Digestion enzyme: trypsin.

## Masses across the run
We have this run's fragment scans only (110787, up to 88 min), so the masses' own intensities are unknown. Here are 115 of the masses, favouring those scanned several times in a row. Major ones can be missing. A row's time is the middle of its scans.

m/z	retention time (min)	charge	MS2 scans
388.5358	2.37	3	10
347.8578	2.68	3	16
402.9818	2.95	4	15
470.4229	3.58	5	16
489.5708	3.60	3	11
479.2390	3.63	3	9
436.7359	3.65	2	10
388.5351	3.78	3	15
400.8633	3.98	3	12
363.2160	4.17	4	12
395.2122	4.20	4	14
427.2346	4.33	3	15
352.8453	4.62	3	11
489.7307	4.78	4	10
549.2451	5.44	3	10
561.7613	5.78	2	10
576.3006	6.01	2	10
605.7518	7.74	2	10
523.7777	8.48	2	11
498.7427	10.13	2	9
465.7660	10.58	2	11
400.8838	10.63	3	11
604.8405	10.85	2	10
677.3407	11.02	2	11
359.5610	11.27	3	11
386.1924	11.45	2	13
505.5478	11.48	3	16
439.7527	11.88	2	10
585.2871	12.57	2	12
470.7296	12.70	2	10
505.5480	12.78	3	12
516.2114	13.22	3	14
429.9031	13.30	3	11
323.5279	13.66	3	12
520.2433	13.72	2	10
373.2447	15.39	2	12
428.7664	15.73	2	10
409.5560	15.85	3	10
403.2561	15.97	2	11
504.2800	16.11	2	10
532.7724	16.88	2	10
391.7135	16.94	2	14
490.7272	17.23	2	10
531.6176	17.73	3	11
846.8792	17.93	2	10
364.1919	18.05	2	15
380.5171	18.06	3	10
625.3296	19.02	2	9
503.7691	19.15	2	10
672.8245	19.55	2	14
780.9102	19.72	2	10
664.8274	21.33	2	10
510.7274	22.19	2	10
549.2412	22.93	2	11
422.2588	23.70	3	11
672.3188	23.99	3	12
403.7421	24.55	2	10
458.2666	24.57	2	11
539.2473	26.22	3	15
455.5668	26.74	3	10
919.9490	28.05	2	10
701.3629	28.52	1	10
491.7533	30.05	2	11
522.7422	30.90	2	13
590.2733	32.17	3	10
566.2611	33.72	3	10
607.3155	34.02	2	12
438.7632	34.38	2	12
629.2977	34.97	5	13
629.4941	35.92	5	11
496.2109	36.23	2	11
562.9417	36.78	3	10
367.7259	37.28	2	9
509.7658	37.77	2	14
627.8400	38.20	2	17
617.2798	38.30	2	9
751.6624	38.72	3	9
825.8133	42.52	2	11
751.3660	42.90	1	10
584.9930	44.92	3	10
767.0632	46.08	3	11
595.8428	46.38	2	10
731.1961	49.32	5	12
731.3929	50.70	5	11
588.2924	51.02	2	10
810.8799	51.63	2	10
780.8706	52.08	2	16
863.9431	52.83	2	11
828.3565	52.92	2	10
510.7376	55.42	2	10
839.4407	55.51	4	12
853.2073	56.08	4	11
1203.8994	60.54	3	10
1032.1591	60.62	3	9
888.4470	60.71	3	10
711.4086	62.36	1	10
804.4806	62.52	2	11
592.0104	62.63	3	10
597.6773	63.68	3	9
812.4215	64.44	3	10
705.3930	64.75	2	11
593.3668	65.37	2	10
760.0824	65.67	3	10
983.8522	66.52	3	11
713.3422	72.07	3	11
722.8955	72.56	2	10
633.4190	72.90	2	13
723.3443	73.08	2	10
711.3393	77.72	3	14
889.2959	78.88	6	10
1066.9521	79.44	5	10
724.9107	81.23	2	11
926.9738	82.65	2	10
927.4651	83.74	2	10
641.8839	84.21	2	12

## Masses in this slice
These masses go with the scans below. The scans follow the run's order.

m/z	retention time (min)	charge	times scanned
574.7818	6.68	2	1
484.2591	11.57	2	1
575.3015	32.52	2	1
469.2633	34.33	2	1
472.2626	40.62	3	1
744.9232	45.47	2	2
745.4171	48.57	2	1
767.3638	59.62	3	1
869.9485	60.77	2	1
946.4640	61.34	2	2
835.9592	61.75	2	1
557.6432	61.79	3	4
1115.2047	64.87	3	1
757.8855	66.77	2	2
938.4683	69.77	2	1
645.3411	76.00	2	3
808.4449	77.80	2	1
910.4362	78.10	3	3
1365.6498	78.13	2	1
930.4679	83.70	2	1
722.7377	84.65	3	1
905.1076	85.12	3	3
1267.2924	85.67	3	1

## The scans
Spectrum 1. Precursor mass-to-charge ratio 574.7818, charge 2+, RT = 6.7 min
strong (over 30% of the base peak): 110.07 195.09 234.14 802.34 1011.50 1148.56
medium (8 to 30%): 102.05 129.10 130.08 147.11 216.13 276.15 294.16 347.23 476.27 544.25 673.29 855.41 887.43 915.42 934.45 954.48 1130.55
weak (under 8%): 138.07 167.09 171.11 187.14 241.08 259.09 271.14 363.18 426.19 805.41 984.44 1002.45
Assignments:
147.11 y1 +K
234.14 y2 +S
347.23 y3 +L
476.27 y4 +E
855.41 y7 +SYE
954.48 y8 +V
1011.50 y9 +G
195.09 b2 +HG
294.16 b3 +V
544.25 b5 +SY
673.29 b6 +E
802.34 b7 +E
915.42 b8 +L
1002.45 b9 +S
129.10 y1-18
216.13 y2-18
276.15 b3-18
363.18 b4-18
984.44 b9-18
167.09 a2
887.43 a8
1148.56 prec
241.08 int(EE-18)
259.09 int(EE)
102.05 immonium E
110.07 immonium H
Candidate sequences:
  HGVSYEELSK: confident

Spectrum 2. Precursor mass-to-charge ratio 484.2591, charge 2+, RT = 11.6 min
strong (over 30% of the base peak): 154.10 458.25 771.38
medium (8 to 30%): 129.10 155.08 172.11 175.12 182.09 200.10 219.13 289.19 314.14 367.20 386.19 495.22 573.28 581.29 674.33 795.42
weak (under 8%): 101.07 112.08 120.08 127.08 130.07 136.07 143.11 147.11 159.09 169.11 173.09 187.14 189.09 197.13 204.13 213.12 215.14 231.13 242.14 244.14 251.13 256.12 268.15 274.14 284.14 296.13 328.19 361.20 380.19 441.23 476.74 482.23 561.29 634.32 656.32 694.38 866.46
Assignments:
204.13 y2 +GK
367.20 y3 +Y
482.23 y4 +D
581.29 y5 +V
694.38 y6 +L
795.42 y7 +T
866.46 y8 +A
173.09 b2 +TA
274.14 b3 +T
155.08 b2-18
136.07 immonium Y
Candidate sequences:
  TATLVDYGK: probable

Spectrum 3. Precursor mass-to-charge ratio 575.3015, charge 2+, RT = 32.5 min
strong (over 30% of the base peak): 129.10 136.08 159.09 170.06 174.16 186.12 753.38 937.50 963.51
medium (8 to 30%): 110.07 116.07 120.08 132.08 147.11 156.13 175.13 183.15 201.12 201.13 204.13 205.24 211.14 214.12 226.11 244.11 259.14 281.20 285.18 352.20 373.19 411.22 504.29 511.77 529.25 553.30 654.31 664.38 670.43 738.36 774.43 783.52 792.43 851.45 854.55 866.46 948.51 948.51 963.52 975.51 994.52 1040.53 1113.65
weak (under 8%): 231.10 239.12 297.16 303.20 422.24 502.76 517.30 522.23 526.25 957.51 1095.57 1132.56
Assignments:
411.22 y3 +TYK
526.25 y4 +D
654.31 y5 +Q
753.38 y6 +V
866.46 y7 +I
963.51 y8 +P
553.30 int(PIVQD)
136.08 immonium Y
159.09 immonium W
Candidate sequences:
  WPIVQDTYK: confident
Probably co-isolated: APQALILAPTR, 2+, precursor 575.85. Ions: b3 297.16, y6 670.43, y7 783.52, y8 854.55

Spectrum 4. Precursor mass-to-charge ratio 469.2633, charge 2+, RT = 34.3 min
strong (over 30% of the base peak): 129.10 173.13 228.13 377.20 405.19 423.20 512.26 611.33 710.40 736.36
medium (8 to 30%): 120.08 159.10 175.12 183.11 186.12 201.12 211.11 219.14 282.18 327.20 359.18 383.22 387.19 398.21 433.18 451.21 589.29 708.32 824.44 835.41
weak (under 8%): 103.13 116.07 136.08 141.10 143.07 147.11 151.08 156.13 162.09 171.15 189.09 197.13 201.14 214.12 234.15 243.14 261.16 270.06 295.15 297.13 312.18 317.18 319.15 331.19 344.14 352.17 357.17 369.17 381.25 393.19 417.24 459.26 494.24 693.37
Assignments:
175.12 y1 +R
312.18 y2 +H
383.22 y3 +A
512.26 y4 +E
611.33 y5 +V
710.40 y6 +V
824.44 y7 +N
228.13 b2 +LN
327.20 b3 +V
295.15 y2-17
494.24 y4-18
693.37 y6-17
Candidate sequences:
  LNVVEAHR: confident

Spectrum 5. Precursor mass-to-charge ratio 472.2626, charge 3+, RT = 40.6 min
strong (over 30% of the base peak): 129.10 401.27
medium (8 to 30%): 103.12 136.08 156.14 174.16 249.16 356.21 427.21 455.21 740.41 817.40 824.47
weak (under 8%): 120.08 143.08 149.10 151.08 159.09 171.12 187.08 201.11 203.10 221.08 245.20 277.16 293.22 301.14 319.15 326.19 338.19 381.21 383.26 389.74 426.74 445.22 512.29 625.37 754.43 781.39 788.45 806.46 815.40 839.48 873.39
Assignments:
512.29 y4
625.37 y5 +I
740.41 y6 +D
839.48 y7 +V
277.16 b2 +IY
249.16 a2
136.08 immonium Y
Candidate sequences:
  IYIGEVDISHIR: likely

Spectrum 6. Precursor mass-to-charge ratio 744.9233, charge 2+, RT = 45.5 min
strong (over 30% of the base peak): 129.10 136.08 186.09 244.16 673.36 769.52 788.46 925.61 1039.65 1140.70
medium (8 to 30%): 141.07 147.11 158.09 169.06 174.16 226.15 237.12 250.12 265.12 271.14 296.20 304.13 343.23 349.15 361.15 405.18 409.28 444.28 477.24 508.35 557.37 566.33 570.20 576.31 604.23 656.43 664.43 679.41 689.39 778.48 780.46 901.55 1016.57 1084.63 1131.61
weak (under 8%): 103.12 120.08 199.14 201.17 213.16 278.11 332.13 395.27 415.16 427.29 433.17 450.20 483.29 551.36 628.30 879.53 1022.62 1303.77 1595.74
Assignments:
244.16 y2 +PK
444.28 y4 +TV
557.37 y5 +L
656.43 y6 +V
769.52 y7 +L
925.61 y9 +GV
1039.65 y10 +N
1140.70 y11 +T
1303.77 y12 +Y
186.09 b2 +AN
349.15 b3 +Y
450.20 b4 +T
1022.62 y10-17
332.13 b3-17
433.17 b4-17
604.23 b6-17
158.09 a2
213.16 int(VL)
237.12 int(YT-28)
250.12 int(NY-28)
265.12 int(YT)
271.14 int(NGV)
278.11 int(NY)
427.29 int(LVLT)
136.08 immonium Y
Candidate sequences:
  ANYTNGVLVLTVPK: confident

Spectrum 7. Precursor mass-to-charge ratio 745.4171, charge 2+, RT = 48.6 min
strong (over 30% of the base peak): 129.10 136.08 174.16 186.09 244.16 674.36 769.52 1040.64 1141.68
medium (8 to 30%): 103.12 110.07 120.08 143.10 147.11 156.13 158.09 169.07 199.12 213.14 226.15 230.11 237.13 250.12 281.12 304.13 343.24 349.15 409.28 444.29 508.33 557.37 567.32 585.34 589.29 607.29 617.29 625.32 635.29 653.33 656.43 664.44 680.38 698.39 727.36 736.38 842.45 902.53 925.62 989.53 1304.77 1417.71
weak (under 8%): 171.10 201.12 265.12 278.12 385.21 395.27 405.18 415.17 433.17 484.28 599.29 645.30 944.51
Relative to scan 6, this peptide measures about 0.99 Da heavier. Recurring here: scan 6's b2, b3, y2, y4, y5, y6, y7 and y9. Moved by the same mass: scan 6's y10 to 1040.64, y11 to 1141.68, y12 to 1304.77.
Assignments:
244.16 y2 +PK
343.24 y3 +V
444.29 y4 +T
557.37 y5 +L
656.43 y6 +V
769.52 y7 +L
925.62 y9 +GV
1040.64 y10 +N[+0.9840]
1141.68 y11 +T
1304.77 y12 +Y
186.09 b2 +AN
349.15 b3 +Y
433.17 b4-17
158.09 a2
201.12 int(TV)
237.13 int(YT-28)
265.12 int(YT)
385.21 int(N[+0.9840]GVL)
136.08 immonium Y
Candidate sequences:
  ANYTN[+0.9840]GVLVLTVPK: confident

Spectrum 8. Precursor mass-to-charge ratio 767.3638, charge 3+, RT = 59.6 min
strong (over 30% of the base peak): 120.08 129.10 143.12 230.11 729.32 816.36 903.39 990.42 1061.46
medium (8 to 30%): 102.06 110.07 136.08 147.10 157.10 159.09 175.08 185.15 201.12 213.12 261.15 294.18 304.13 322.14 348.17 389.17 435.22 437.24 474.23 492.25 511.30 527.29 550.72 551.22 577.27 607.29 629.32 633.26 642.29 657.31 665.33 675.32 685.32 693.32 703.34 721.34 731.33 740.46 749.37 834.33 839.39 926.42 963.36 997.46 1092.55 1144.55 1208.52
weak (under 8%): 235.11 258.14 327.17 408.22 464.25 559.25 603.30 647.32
Assignments:
294.18 y2 +FK
408.22 y3 +N
642.29 y5 +SM[+15.9949]
729.32 y6 +S
816.36 y7 +S
903.39 y8 +S
990.42 y9 +S
1061.46 y10 +A
1208.52 y11 +F
258.14 b3 +GIS
492.25 b5 +SF
1092.55 b11
665.33 y6-64
839.39 y8-64
926.42 y9-64
997.46 y10-64
327.17 b4-18
474.23 b5-18
143.12 a2
464.25 a5
235.11 int(SF)
304.13 int(SSF-18)
322.14 int(SSF)
389.17 int(TSAE)
102.06 immonium E
120.08 immonium F
Candidate sequences:
  GISSFIVTSAEFASSSSSM[+15.9949]NFK: confident

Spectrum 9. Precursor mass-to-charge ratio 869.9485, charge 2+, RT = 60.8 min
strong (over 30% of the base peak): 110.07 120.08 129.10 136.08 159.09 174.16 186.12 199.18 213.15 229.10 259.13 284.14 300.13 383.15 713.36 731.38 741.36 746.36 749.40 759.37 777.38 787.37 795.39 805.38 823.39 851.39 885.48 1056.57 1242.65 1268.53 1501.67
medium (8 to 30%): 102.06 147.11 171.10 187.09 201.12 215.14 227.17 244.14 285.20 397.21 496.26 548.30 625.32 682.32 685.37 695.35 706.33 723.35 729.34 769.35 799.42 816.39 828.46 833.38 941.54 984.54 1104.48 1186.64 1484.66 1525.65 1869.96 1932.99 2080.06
Assignments: -
Candidate sequences: unknown

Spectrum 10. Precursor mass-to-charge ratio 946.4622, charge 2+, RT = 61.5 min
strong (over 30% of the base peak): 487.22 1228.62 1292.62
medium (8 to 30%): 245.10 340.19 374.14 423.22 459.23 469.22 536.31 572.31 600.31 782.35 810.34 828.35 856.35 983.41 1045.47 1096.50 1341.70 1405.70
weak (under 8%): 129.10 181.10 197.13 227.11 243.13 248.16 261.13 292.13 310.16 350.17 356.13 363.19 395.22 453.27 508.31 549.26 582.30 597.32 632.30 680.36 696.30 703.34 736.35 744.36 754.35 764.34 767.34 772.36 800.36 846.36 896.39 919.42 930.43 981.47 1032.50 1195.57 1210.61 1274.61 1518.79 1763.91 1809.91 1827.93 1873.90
Assignments:
248.16 y2 +TK
363.19 y3 +D
549.26 y4 +W
696.30 y5 +M[+15.9949]
767.34 y6 +A
896.39 y7 +E
983.41 y8 +S
1096.50 y9 +L
1195.57 y10 +V
1292.62 y11 +P
1405.70 y12 +I
1518.79 y13 +L
245.10 b2 +M[+15.9949]P
374.14 b3 +E
487.22 b4 +L
600.31 b5 +I
129.10 y1-18
632.30 y5-64
703.34 y6-64
919.42 y8-64
1032.50 y9-64
1228.62 y11-64
1274.61 y11-18
1341.70 y12-64
181.10 b2-64
356.13 b3-18
423.22 b4-64
469.22 b4-18
536.31 b5-64
582.30 b5-18
459.23 a4
572.31 a5
197.13 int(PV)
243.13 int(EL)
340.19 int(PEL)
453.27 int(PELI)
597.32 int(PVLSEA)
Candidate sequences:
  M[+15.9949]PELIPVLSEAM[+15.9949]WDTK: confident

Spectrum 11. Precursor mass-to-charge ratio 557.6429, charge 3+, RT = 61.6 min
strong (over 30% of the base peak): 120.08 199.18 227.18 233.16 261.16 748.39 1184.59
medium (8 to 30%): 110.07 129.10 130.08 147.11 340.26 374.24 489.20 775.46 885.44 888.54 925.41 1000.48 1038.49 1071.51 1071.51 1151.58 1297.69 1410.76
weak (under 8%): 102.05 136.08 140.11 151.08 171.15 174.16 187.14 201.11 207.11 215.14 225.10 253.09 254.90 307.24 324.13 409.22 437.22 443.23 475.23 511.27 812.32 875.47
Assignments:
147.11 y1 +K
748.39 y6
885.44 y7 +H
443.23 y7(2+)
1000.48 y8 +D
1071.51 y9 +A
1184.59 y10 +L
1297.69 y11 +L
1410.76 y12 +L
374.24 b3 +FIL
129.10 y1-18
233.16 a2
199.18 int(IL-28)
225.10 int(DH-28)
227.18 int(IL)
253.09 int(DH)
324.13 int(ADH)
340.26 int(ILL)
437.22 int(LADH)
489.20 int(PDFE)
102.05 immonium E
110.07 immonium H
120.08 immonium F
Candidate sequences:
  FILLLADHPDFELK: confident

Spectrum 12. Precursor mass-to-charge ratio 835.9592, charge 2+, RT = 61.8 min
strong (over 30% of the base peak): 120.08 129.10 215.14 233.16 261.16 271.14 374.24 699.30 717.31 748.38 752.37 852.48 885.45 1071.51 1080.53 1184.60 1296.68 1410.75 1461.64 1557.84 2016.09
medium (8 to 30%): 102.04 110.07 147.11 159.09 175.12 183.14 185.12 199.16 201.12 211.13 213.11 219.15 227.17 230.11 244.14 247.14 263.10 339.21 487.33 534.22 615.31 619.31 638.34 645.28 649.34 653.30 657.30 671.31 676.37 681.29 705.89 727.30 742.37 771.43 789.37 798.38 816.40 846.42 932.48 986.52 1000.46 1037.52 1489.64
Same neutral mass as scan 11, at another charge and at about the same time. Recurring here: that scan's b3, y1, y6, y7, y8, y9, y10 and y12.
Assignments:
147.11 y1 +K
748.38 y6
885.45 y7 +H
1000.46 y8 +D
1071.51 y9 +A
1184.60 y10 +L
649.34 y11(2+) +L
1410.75 y12 +L
705.89 y12(2+)
261.16 b2 +FI
374.24 b3 +L
487.33 b4 +L
233.16 a2
110.07 immonium H
120.08 immonium F
Candidate sequences:
  FILLLADHPDFELK: confident

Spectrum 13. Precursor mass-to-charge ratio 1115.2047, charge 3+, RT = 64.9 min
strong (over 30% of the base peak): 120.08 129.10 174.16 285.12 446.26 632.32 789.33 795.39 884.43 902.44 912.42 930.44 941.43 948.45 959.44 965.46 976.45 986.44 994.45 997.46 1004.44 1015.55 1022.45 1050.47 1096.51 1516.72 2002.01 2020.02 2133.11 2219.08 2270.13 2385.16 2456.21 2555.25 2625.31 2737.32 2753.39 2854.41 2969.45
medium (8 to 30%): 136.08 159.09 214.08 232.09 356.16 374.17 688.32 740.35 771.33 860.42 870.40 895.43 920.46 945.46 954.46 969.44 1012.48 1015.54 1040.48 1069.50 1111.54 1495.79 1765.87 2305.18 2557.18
Assignments:
446.26 y4
632.32 y6 +GE
795.39 y7 +Y
1111.54 y10 +TSQ
1516.72 y13 +ELY
965.46 y16(2+) +YHL
2270.13 y19 +IVQ
2385.16 y20 +D
2456.21 y21 +A
2555.25 y22 +V
232.09 b3 +SGS
374.17 b5 +AA
789.33 b9
959.44 b11 +VA
129.10 y1-18
2737.32 y24-17
214.08 b3-18
285.12 b4-18
356.16 b5-18
771.33 b9-18
870.40 b10-18
941.43 b11-18
136.08 immonium Y
Candidate sequences:
  SGSAADTQAVADIVQYHLELYTSQYGEPTTK: probable

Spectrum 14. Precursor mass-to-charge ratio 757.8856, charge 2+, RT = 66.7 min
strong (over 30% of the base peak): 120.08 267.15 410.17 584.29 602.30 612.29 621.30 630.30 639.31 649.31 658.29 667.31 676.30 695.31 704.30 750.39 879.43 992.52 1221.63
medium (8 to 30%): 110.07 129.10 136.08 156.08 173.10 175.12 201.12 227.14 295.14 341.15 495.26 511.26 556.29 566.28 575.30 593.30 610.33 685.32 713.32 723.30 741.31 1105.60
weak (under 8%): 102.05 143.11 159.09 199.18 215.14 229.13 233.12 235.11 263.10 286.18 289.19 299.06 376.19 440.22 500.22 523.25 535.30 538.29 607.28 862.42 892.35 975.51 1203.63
Assignments:
175.12 y1 +R
535.30 y4 +FNV
750.39 y6 +TN
879.43 y7 +E
440.22 y7(2+)
992.52 y8 +L
1105.60 y9 +I
295.14 b2 +FF
410.17 b3 +D
523.25 b4 +I
862.42 y7-17
602.30 y10-17(2+)
267.15 a2
495.26 a4
376.19 int(FDI)
102.05 immonium E
120.08 immonium F
Candidate sequences:
  FFDILETNFNVR: confident

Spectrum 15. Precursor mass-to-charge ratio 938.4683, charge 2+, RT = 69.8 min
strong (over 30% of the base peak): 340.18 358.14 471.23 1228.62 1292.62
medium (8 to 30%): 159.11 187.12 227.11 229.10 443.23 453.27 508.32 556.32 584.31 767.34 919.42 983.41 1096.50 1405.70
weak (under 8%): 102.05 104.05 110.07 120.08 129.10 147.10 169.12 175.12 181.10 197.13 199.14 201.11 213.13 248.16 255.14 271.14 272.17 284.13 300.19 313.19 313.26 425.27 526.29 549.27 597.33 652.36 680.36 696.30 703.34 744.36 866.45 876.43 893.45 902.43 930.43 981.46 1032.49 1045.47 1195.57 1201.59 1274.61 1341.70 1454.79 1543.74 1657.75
Relative to scan 10, this peptide measures about 15.99 Da lighter. The peaks in common include scan 10's y4, y5, y6, y8, y9, y10, y11 and y12. Shifted by that mass: scan 10's b2 to 229.10, b3 to 358.14, b4 to 471.23, b5 to 584.31.
Assignments:
248.16 y2 +TK
549.27 y4 +WD
696.30 y5 +M[+15.9949]
767.34 y6 +A
983.41 y8 +SE
1096.50 y9 +L
1195.57 y10 +V
1292.62 y11 +P
1405.70 y12 +I
229.10 b2 +MP
358.14 b3 +E
471.23 b4 +L
584.31 b5 +I
703.34 y6-64
1032.49 y9-64
1228.62 y11-64
1274.61 y11-18
1341.70 y12-64
1454.79 y13-64
443.23 a4
556.32 a5
197.13 int(PV)
300.19 int(VLS)
526.29 int(PVLSE)
597.33 int(PVLSEA)
102.05 immonium E
104.05 immonium M
Candidate sequences:
  MPELIPVLSEAM[+15.9949]WDTK: likely

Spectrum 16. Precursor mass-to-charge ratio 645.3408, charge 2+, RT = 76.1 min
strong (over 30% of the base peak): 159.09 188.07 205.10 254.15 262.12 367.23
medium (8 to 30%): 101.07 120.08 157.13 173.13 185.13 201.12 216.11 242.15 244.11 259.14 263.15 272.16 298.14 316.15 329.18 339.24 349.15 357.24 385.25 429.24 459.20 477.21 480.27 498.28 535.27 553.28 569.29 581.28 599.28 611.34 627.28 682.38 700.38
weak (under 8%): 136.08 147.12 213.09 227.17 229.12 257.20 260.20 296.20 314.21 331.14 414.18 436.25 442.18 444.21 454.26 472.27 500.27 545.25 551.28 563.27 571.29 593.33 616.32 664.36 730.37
Assignments:
205.10 y1 +W
262.12 y2 +G
349.15 y3 +S
477.21 y4 +Q
185.13 b2 +LA
272.16 b3 +S
385.25 b4 +I
700.38 b7 +IDS
244.11 y2-18
331.14 y3-18
459.20 y4-18
254.15 b3-18
367.23 b4-18
682.38 b7-18
157.13 a2
173.13 int(SI-28)
201.12 int(SI)
227.17 int(II)
229.12 int(ID)
242.15 int(LQ)
296.20 int(SII-18)
298.14 int(IDS-18)
314.21 int(SII)
316.15 int(IDS)
329.18 int(SLQ)
429.24 int(SIID)
444.21 int(DSLQ)
101.07 immonium Q
159.09 immonium W
Candidate sequences:
  LASIIDSLQSGW: confident

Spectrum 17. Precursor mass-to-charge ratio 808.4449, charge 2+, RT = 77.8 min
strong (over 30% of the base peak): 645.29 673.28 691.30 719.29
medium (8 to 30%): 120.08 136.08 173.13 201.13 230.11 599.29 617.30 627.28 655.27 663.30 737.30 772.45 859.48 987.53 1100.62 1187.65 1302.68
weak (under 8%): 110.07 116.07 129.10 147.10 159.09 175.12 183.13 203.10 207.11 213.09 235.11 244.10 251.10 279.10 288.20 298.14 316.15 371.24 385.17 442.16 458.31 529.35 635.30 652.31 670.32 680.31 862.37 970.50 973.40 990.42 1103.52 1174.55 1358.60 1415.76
Assignments:
175.12 y1 +R
288.20 y2 +L
458.31 y4 +GI
529.35 y5 +A
772.45 y7 +GW
859.48 y8 +S
987.53 y9 +Q
1100.62 y10 +L
1187.65 y11 +S
1302.68 y12 +D
1415.76 y13 +I
201.13 b2 +SI
970.50 y9-17
173.13 a2
298.14 int(IDS-18)
316.15 int(IDS)
159.09 immonium W
Candidate sequences:
  SIIDSLQSGWAGILR: confident

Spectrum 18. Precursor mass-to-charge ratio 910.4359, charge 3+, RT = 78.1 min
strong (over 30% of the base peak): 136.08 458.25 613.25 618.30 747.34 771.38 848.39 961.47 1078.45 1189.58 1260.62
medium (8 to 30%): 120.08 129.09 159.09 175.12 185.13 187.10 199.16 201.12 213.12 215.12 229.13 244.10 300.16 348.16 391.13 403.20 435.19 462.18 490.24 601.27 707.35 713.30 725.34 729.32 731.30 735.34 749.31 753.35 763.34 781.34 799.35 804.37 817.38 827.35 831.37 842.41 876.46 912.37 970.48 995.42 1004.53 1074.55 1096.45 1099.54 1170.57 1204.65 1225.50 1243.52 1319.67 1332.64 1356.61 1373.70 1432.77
Assignments:
175.12 y1 +R
403.20 y3 +NN
490.24 y4 +S
618.30 y5 +Q
747.34 y6 +E
848.39 y7 +T
961.47 y8 +I
1074.55 y9 +L
1189.58 y10 +D
1260.62 y11 +A
1373.70 y12 +L
391.13 b3 +NEM[+15.9949]
749.31 b7
912.37 b8 +Y
1243.52 b11 +TTE
1356.61 b12 +L
601.27 y5-17
729.32 y6-18
831.37 y7-17
731.30 b7-18
995.42 b9-18
1096.45 b10-18
1225.50 b11-18
201.12 int(TV)
300.16 int(LAD)
136.08 immonium Y
Candidate sequences:
  NEM[+15.9949]ASTVYTTELLADLITEQSNNR: confident

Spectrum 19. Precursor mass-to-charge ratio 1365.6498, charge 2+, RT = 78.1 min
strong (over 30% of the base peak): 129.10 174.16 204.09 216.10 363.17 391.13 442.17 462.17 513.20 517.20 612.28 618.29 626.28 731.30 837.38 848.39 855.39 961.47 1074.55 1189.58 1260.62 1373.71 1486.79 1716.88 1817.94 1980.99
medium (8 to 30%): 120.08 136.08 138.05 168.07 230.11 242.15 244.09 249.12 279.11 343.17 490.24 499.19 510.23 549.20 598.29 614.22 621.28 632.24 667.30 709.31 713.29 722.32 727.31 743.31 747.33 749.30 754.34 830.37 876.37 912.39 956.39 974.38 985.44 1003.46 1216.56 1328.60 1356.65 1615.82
Assignments:
490.24 y4
618.29 y5 +Q
747.33 y6 +E
848.39 y7 +T
961.47 y8 +I
1074.55 y9 +L
1189.58 y10 +D
1260.62 y11 +A
1373.71 y12 +L
1486.79 y13 +L
1615.82 y14 +E
1716.88 y15 +T
1817.94 y16 +T
1980.99 y17 +Y
244.09 b2 +NE
391.13 b3 +M[+15.9949]
462.17 b4 +A
549.20 b5 +S
749.30 b7 +TV
912.39 b8 +Y
830.37 y7-18
632.24 b6-18
731.30 b7-18
216.10 a2
1356.65 prec-17(2+)
136.08 immonium Y
Candidate sequences:
  NEM[+15.9949]ASTVYTTELLADLITEQSNNR via the M+1 peak: confident

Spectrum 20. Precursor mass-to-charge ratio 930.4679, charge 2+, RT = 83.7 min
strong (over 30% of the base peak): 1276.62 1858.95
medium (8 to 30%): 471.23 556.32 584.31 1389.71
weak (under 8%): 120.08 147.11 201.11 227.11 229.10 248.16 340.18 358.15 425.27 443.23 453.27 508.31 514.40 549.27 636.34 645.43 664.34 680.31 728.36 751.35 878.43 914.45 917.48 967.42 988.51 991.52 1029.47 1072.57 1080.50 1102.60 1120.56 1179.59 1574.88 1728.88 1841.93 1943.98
Assignments:
147.11 y1 +K
248.16 y2 +T
549.27 y4 +WD
680.31 y5 +M
751.35 y6 +A
967.42 y8 +SE
1080.50 y9 +L
1276.62 y11 +PV
1389.71 y12 +I
1728.88 y15 +PEL
229.10 b2 +MP
358.15 b3 +E
471.23 b4 +L
584.31 b5 +I
201.11 a2
443.23 a4
556.32 a5
453.27 int(PELI)
Candidate sequences:
  MPELIPVLSEAMWDTK: confident

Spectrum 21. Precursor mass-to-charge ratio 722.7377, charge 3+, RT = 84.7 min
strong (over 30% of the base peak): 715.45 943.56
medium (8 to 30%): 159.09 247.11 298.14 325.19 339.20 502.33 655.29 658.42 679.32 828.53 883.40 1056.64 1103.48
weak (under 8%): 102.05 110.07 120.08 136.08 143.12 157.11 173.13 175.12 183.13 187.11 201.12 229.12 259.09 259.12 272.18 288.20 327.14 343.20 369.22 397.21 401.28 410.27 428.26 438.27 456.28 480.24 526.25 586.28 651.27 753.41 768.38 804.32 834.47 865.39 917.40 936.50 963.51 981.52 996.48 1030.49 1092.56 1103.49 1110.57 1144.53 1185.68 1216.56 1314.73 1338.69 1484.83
Assignments:
175.12 y1 +R
288.20 y2 +L
401.28 y3 +L
502.33 y4 +T
658.42 y6 +GV
715.45 y7 +G
828.53 y8 +I
943.56 y9 +D
1056.64 y10 +I
1185.68 y11 +E
1314.73 y12 +E
1484.83 y14 +AV
343.20 b4
456.28 b5 +I
753.41 b8 +PEA
981.52 b10 +VE
1110.57 b11 +E
1338.69 b13 +ID
325.19 b4-18
438.27 b5-18
834.47 b9-18
963.51 b10-18
1092.56 b11-18
173.13 int(SI-28)
187.11 int(VS)
201.12 int(SI)
229.12 int(VE)
259.09 int(EE)
298.14 int(PEA)
397.21 int(PEAV)
526.25 int(PEAVE)
655.29 int(PEAVEE)
102.05 immonium E
Candidate sequences:
  VGVSIPEAVEEIDIGGVTLLR: confident

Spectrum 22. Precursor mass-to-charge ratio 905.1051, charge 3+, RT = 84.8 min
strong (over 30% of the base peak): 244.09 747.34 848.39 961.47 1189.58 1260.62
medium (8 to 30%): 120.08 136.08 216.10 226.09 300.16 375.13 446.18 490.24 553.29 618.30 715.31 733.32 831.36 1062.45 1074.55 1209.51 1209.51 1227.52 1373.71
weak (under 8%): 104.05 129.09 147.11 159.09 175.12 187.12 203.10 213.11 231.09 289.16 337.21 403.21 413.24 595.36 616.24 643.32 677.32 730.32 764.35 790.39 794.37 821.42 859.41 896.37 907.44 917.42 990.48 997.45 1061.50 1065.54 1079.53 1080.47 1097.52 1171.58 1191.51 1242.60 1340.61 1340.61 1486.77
Relative to scan 18, the neutral mass is about 15.99 Da lighter. The peaks in common include that scan's y5, y6, y7, y8, y9, y10, y11 and y12. Shifted by that mass: scan 18's b3 to 375.13, b7 to 733.32, b8 to 896.37, b11 to 1227.52, b12 to 1340.61.
Assignments:
175.12 y1 +R
289.16 y2 +N
403.21 y3 +N
490.24 y4 +S
618.30 y5 +Q
747.34 y6 +E
848.39 y7 +T
961.47 y8 +I
1074.55 y9 +L
1189.58 y10 +D
1260.62 y11 +A
1373.71 y12 +L
1486.77 y13 +L
244.09 b2 +NE
375.13 b3 +M
446.18 b4 +A
733.32 b7 +STV
896.37 b8 +Y
1227.52 b11 +TTE
1340.61 b12 +L
730.32 y6-17
831.36 y7-17
1171.58 y10-18
1242.60 y11-18
616.24 b6-18
715.31 b7-18
1080.47 b10-18
1209.51 b11-18
216.10 a2
203.10 int(TT)
300.16 int(LAD)
413.24 int(LLAD)
104.05 immonium M
136.08 immonium Y
Candidate sequences:
  NEMASTVYTTELLADLITEQSNNR: confident

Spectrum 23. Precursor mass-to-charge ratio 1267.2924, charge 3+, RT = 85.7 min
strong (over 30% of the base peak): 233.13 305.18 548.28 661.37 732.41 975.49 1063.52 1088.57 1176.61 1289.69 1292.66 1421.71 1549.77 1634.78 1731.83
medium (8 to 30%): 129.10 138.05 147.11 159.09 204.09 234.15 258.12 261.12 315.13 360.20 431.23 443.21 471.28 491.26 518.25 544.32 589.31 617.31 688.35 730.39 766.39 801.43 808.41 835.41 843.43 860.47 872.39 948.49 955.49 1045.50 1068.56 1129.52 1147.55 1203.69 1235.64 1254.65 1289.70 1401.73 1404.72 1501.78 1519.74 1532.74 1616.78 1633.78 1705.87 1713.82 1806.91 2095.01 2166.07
Assignments:
147.11 y1 +K
234.15 y2 +S
305.18 y3 +A
491.26 y4 +W
548.28 y5 +G
661.37 y6 +I
732.41 y7 +A
860.47 y8 +Q
975.49 y9 +D
1088.57 y10 +L
1235.64 y11 +F
1292.66 y12 +G
1421.71 y13 +E
1549.77 y14 +Q
1705.87 y16 +GV
1806.91 y17 +T
2166.07 y20 +PYV
544.32 b5
730.39 b6 +W
801.43 b7 +A
948.49 b8 +F
1063.52 b9 +D
1176.61 b10 +L
1289.69 b11 +L
1404.72 b12 +D
1519.74 b13 +D
1634.78 b14 +D
1731.83 b15 +P
2095.01 b18 +YVT
129.10 y1-18
843.43 y8-17
1532.74 y14-17
766.39 y14-18(2+)
1616.78 b14-18
1713.82 b15-18
233.13 int(PY-28)
261.12 int(PY)
315.13 int(QEG)
431.23 int(PIGY)
Candidate sequences:
  IPIGYWAFDLLDDDPYVTGVQEGFLDQAIGWASK: confident
Probably co-isolated: WIM[+15.9949]AVAESQVFSVLFYSSPNLK, 2+, precursor 1266.65. Ions: b4 518.25, b5 617.31, b6 688.35, y8 955.49

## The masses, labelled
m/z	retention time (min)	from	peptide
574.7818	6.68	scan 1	HGVSYEELSK
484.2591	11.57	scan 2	TATLVDYGK
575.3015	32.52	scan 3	WPIVQDTYK
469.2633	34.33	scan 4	LNVVEAHR
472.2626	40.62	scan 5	IYIGEVDISHIR (uncertain)
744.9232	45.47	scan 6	ANYTNGVLVLTVPK
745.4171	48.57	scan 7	ANYTN[+0.9840]GVLVLTVPK
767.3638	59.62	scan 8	GISSFIVTSAEFASSSSSM[+15.9949]NFK
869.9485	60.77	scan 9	unassigned
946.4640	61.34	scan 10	M[+15.9949]PELIPVLSEAM[+15.9949]WDTK
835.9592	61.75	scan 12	FILLLADHPDFELK
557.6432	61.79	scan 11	FILLLADHPDFELK
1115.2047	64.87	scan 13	SGSAADTQAVADIVQYHLELYTSQYGEPTTK
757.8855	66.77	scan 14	FFDILETNFNVR
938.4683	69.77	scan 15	MPELIPVLSEAM[+15.9949]WDTK (uncertain)
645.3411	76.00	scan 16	LASIIDSLQSGW
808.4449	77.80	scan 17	SIIDSLQSGWAGILR
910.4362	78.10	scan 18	NEM[+15.9949]ASTVYTTELLADLITEQSNNR
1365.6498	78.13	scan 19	NEM[+15.9949]ASTVYTTELLADLITEQSNNR via the M+1 peak
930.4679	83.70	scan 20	MPELIPVLSEAMWDTK
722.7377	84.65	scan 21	VGVSIPEAVEEIDIGGVTLLR
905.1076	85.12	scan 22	NEMASTVYTTELLADLITEQSNNR
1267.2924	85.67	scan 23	IPIGYWAFDLLDDDPYVTGVQEGFLDQAIGWASK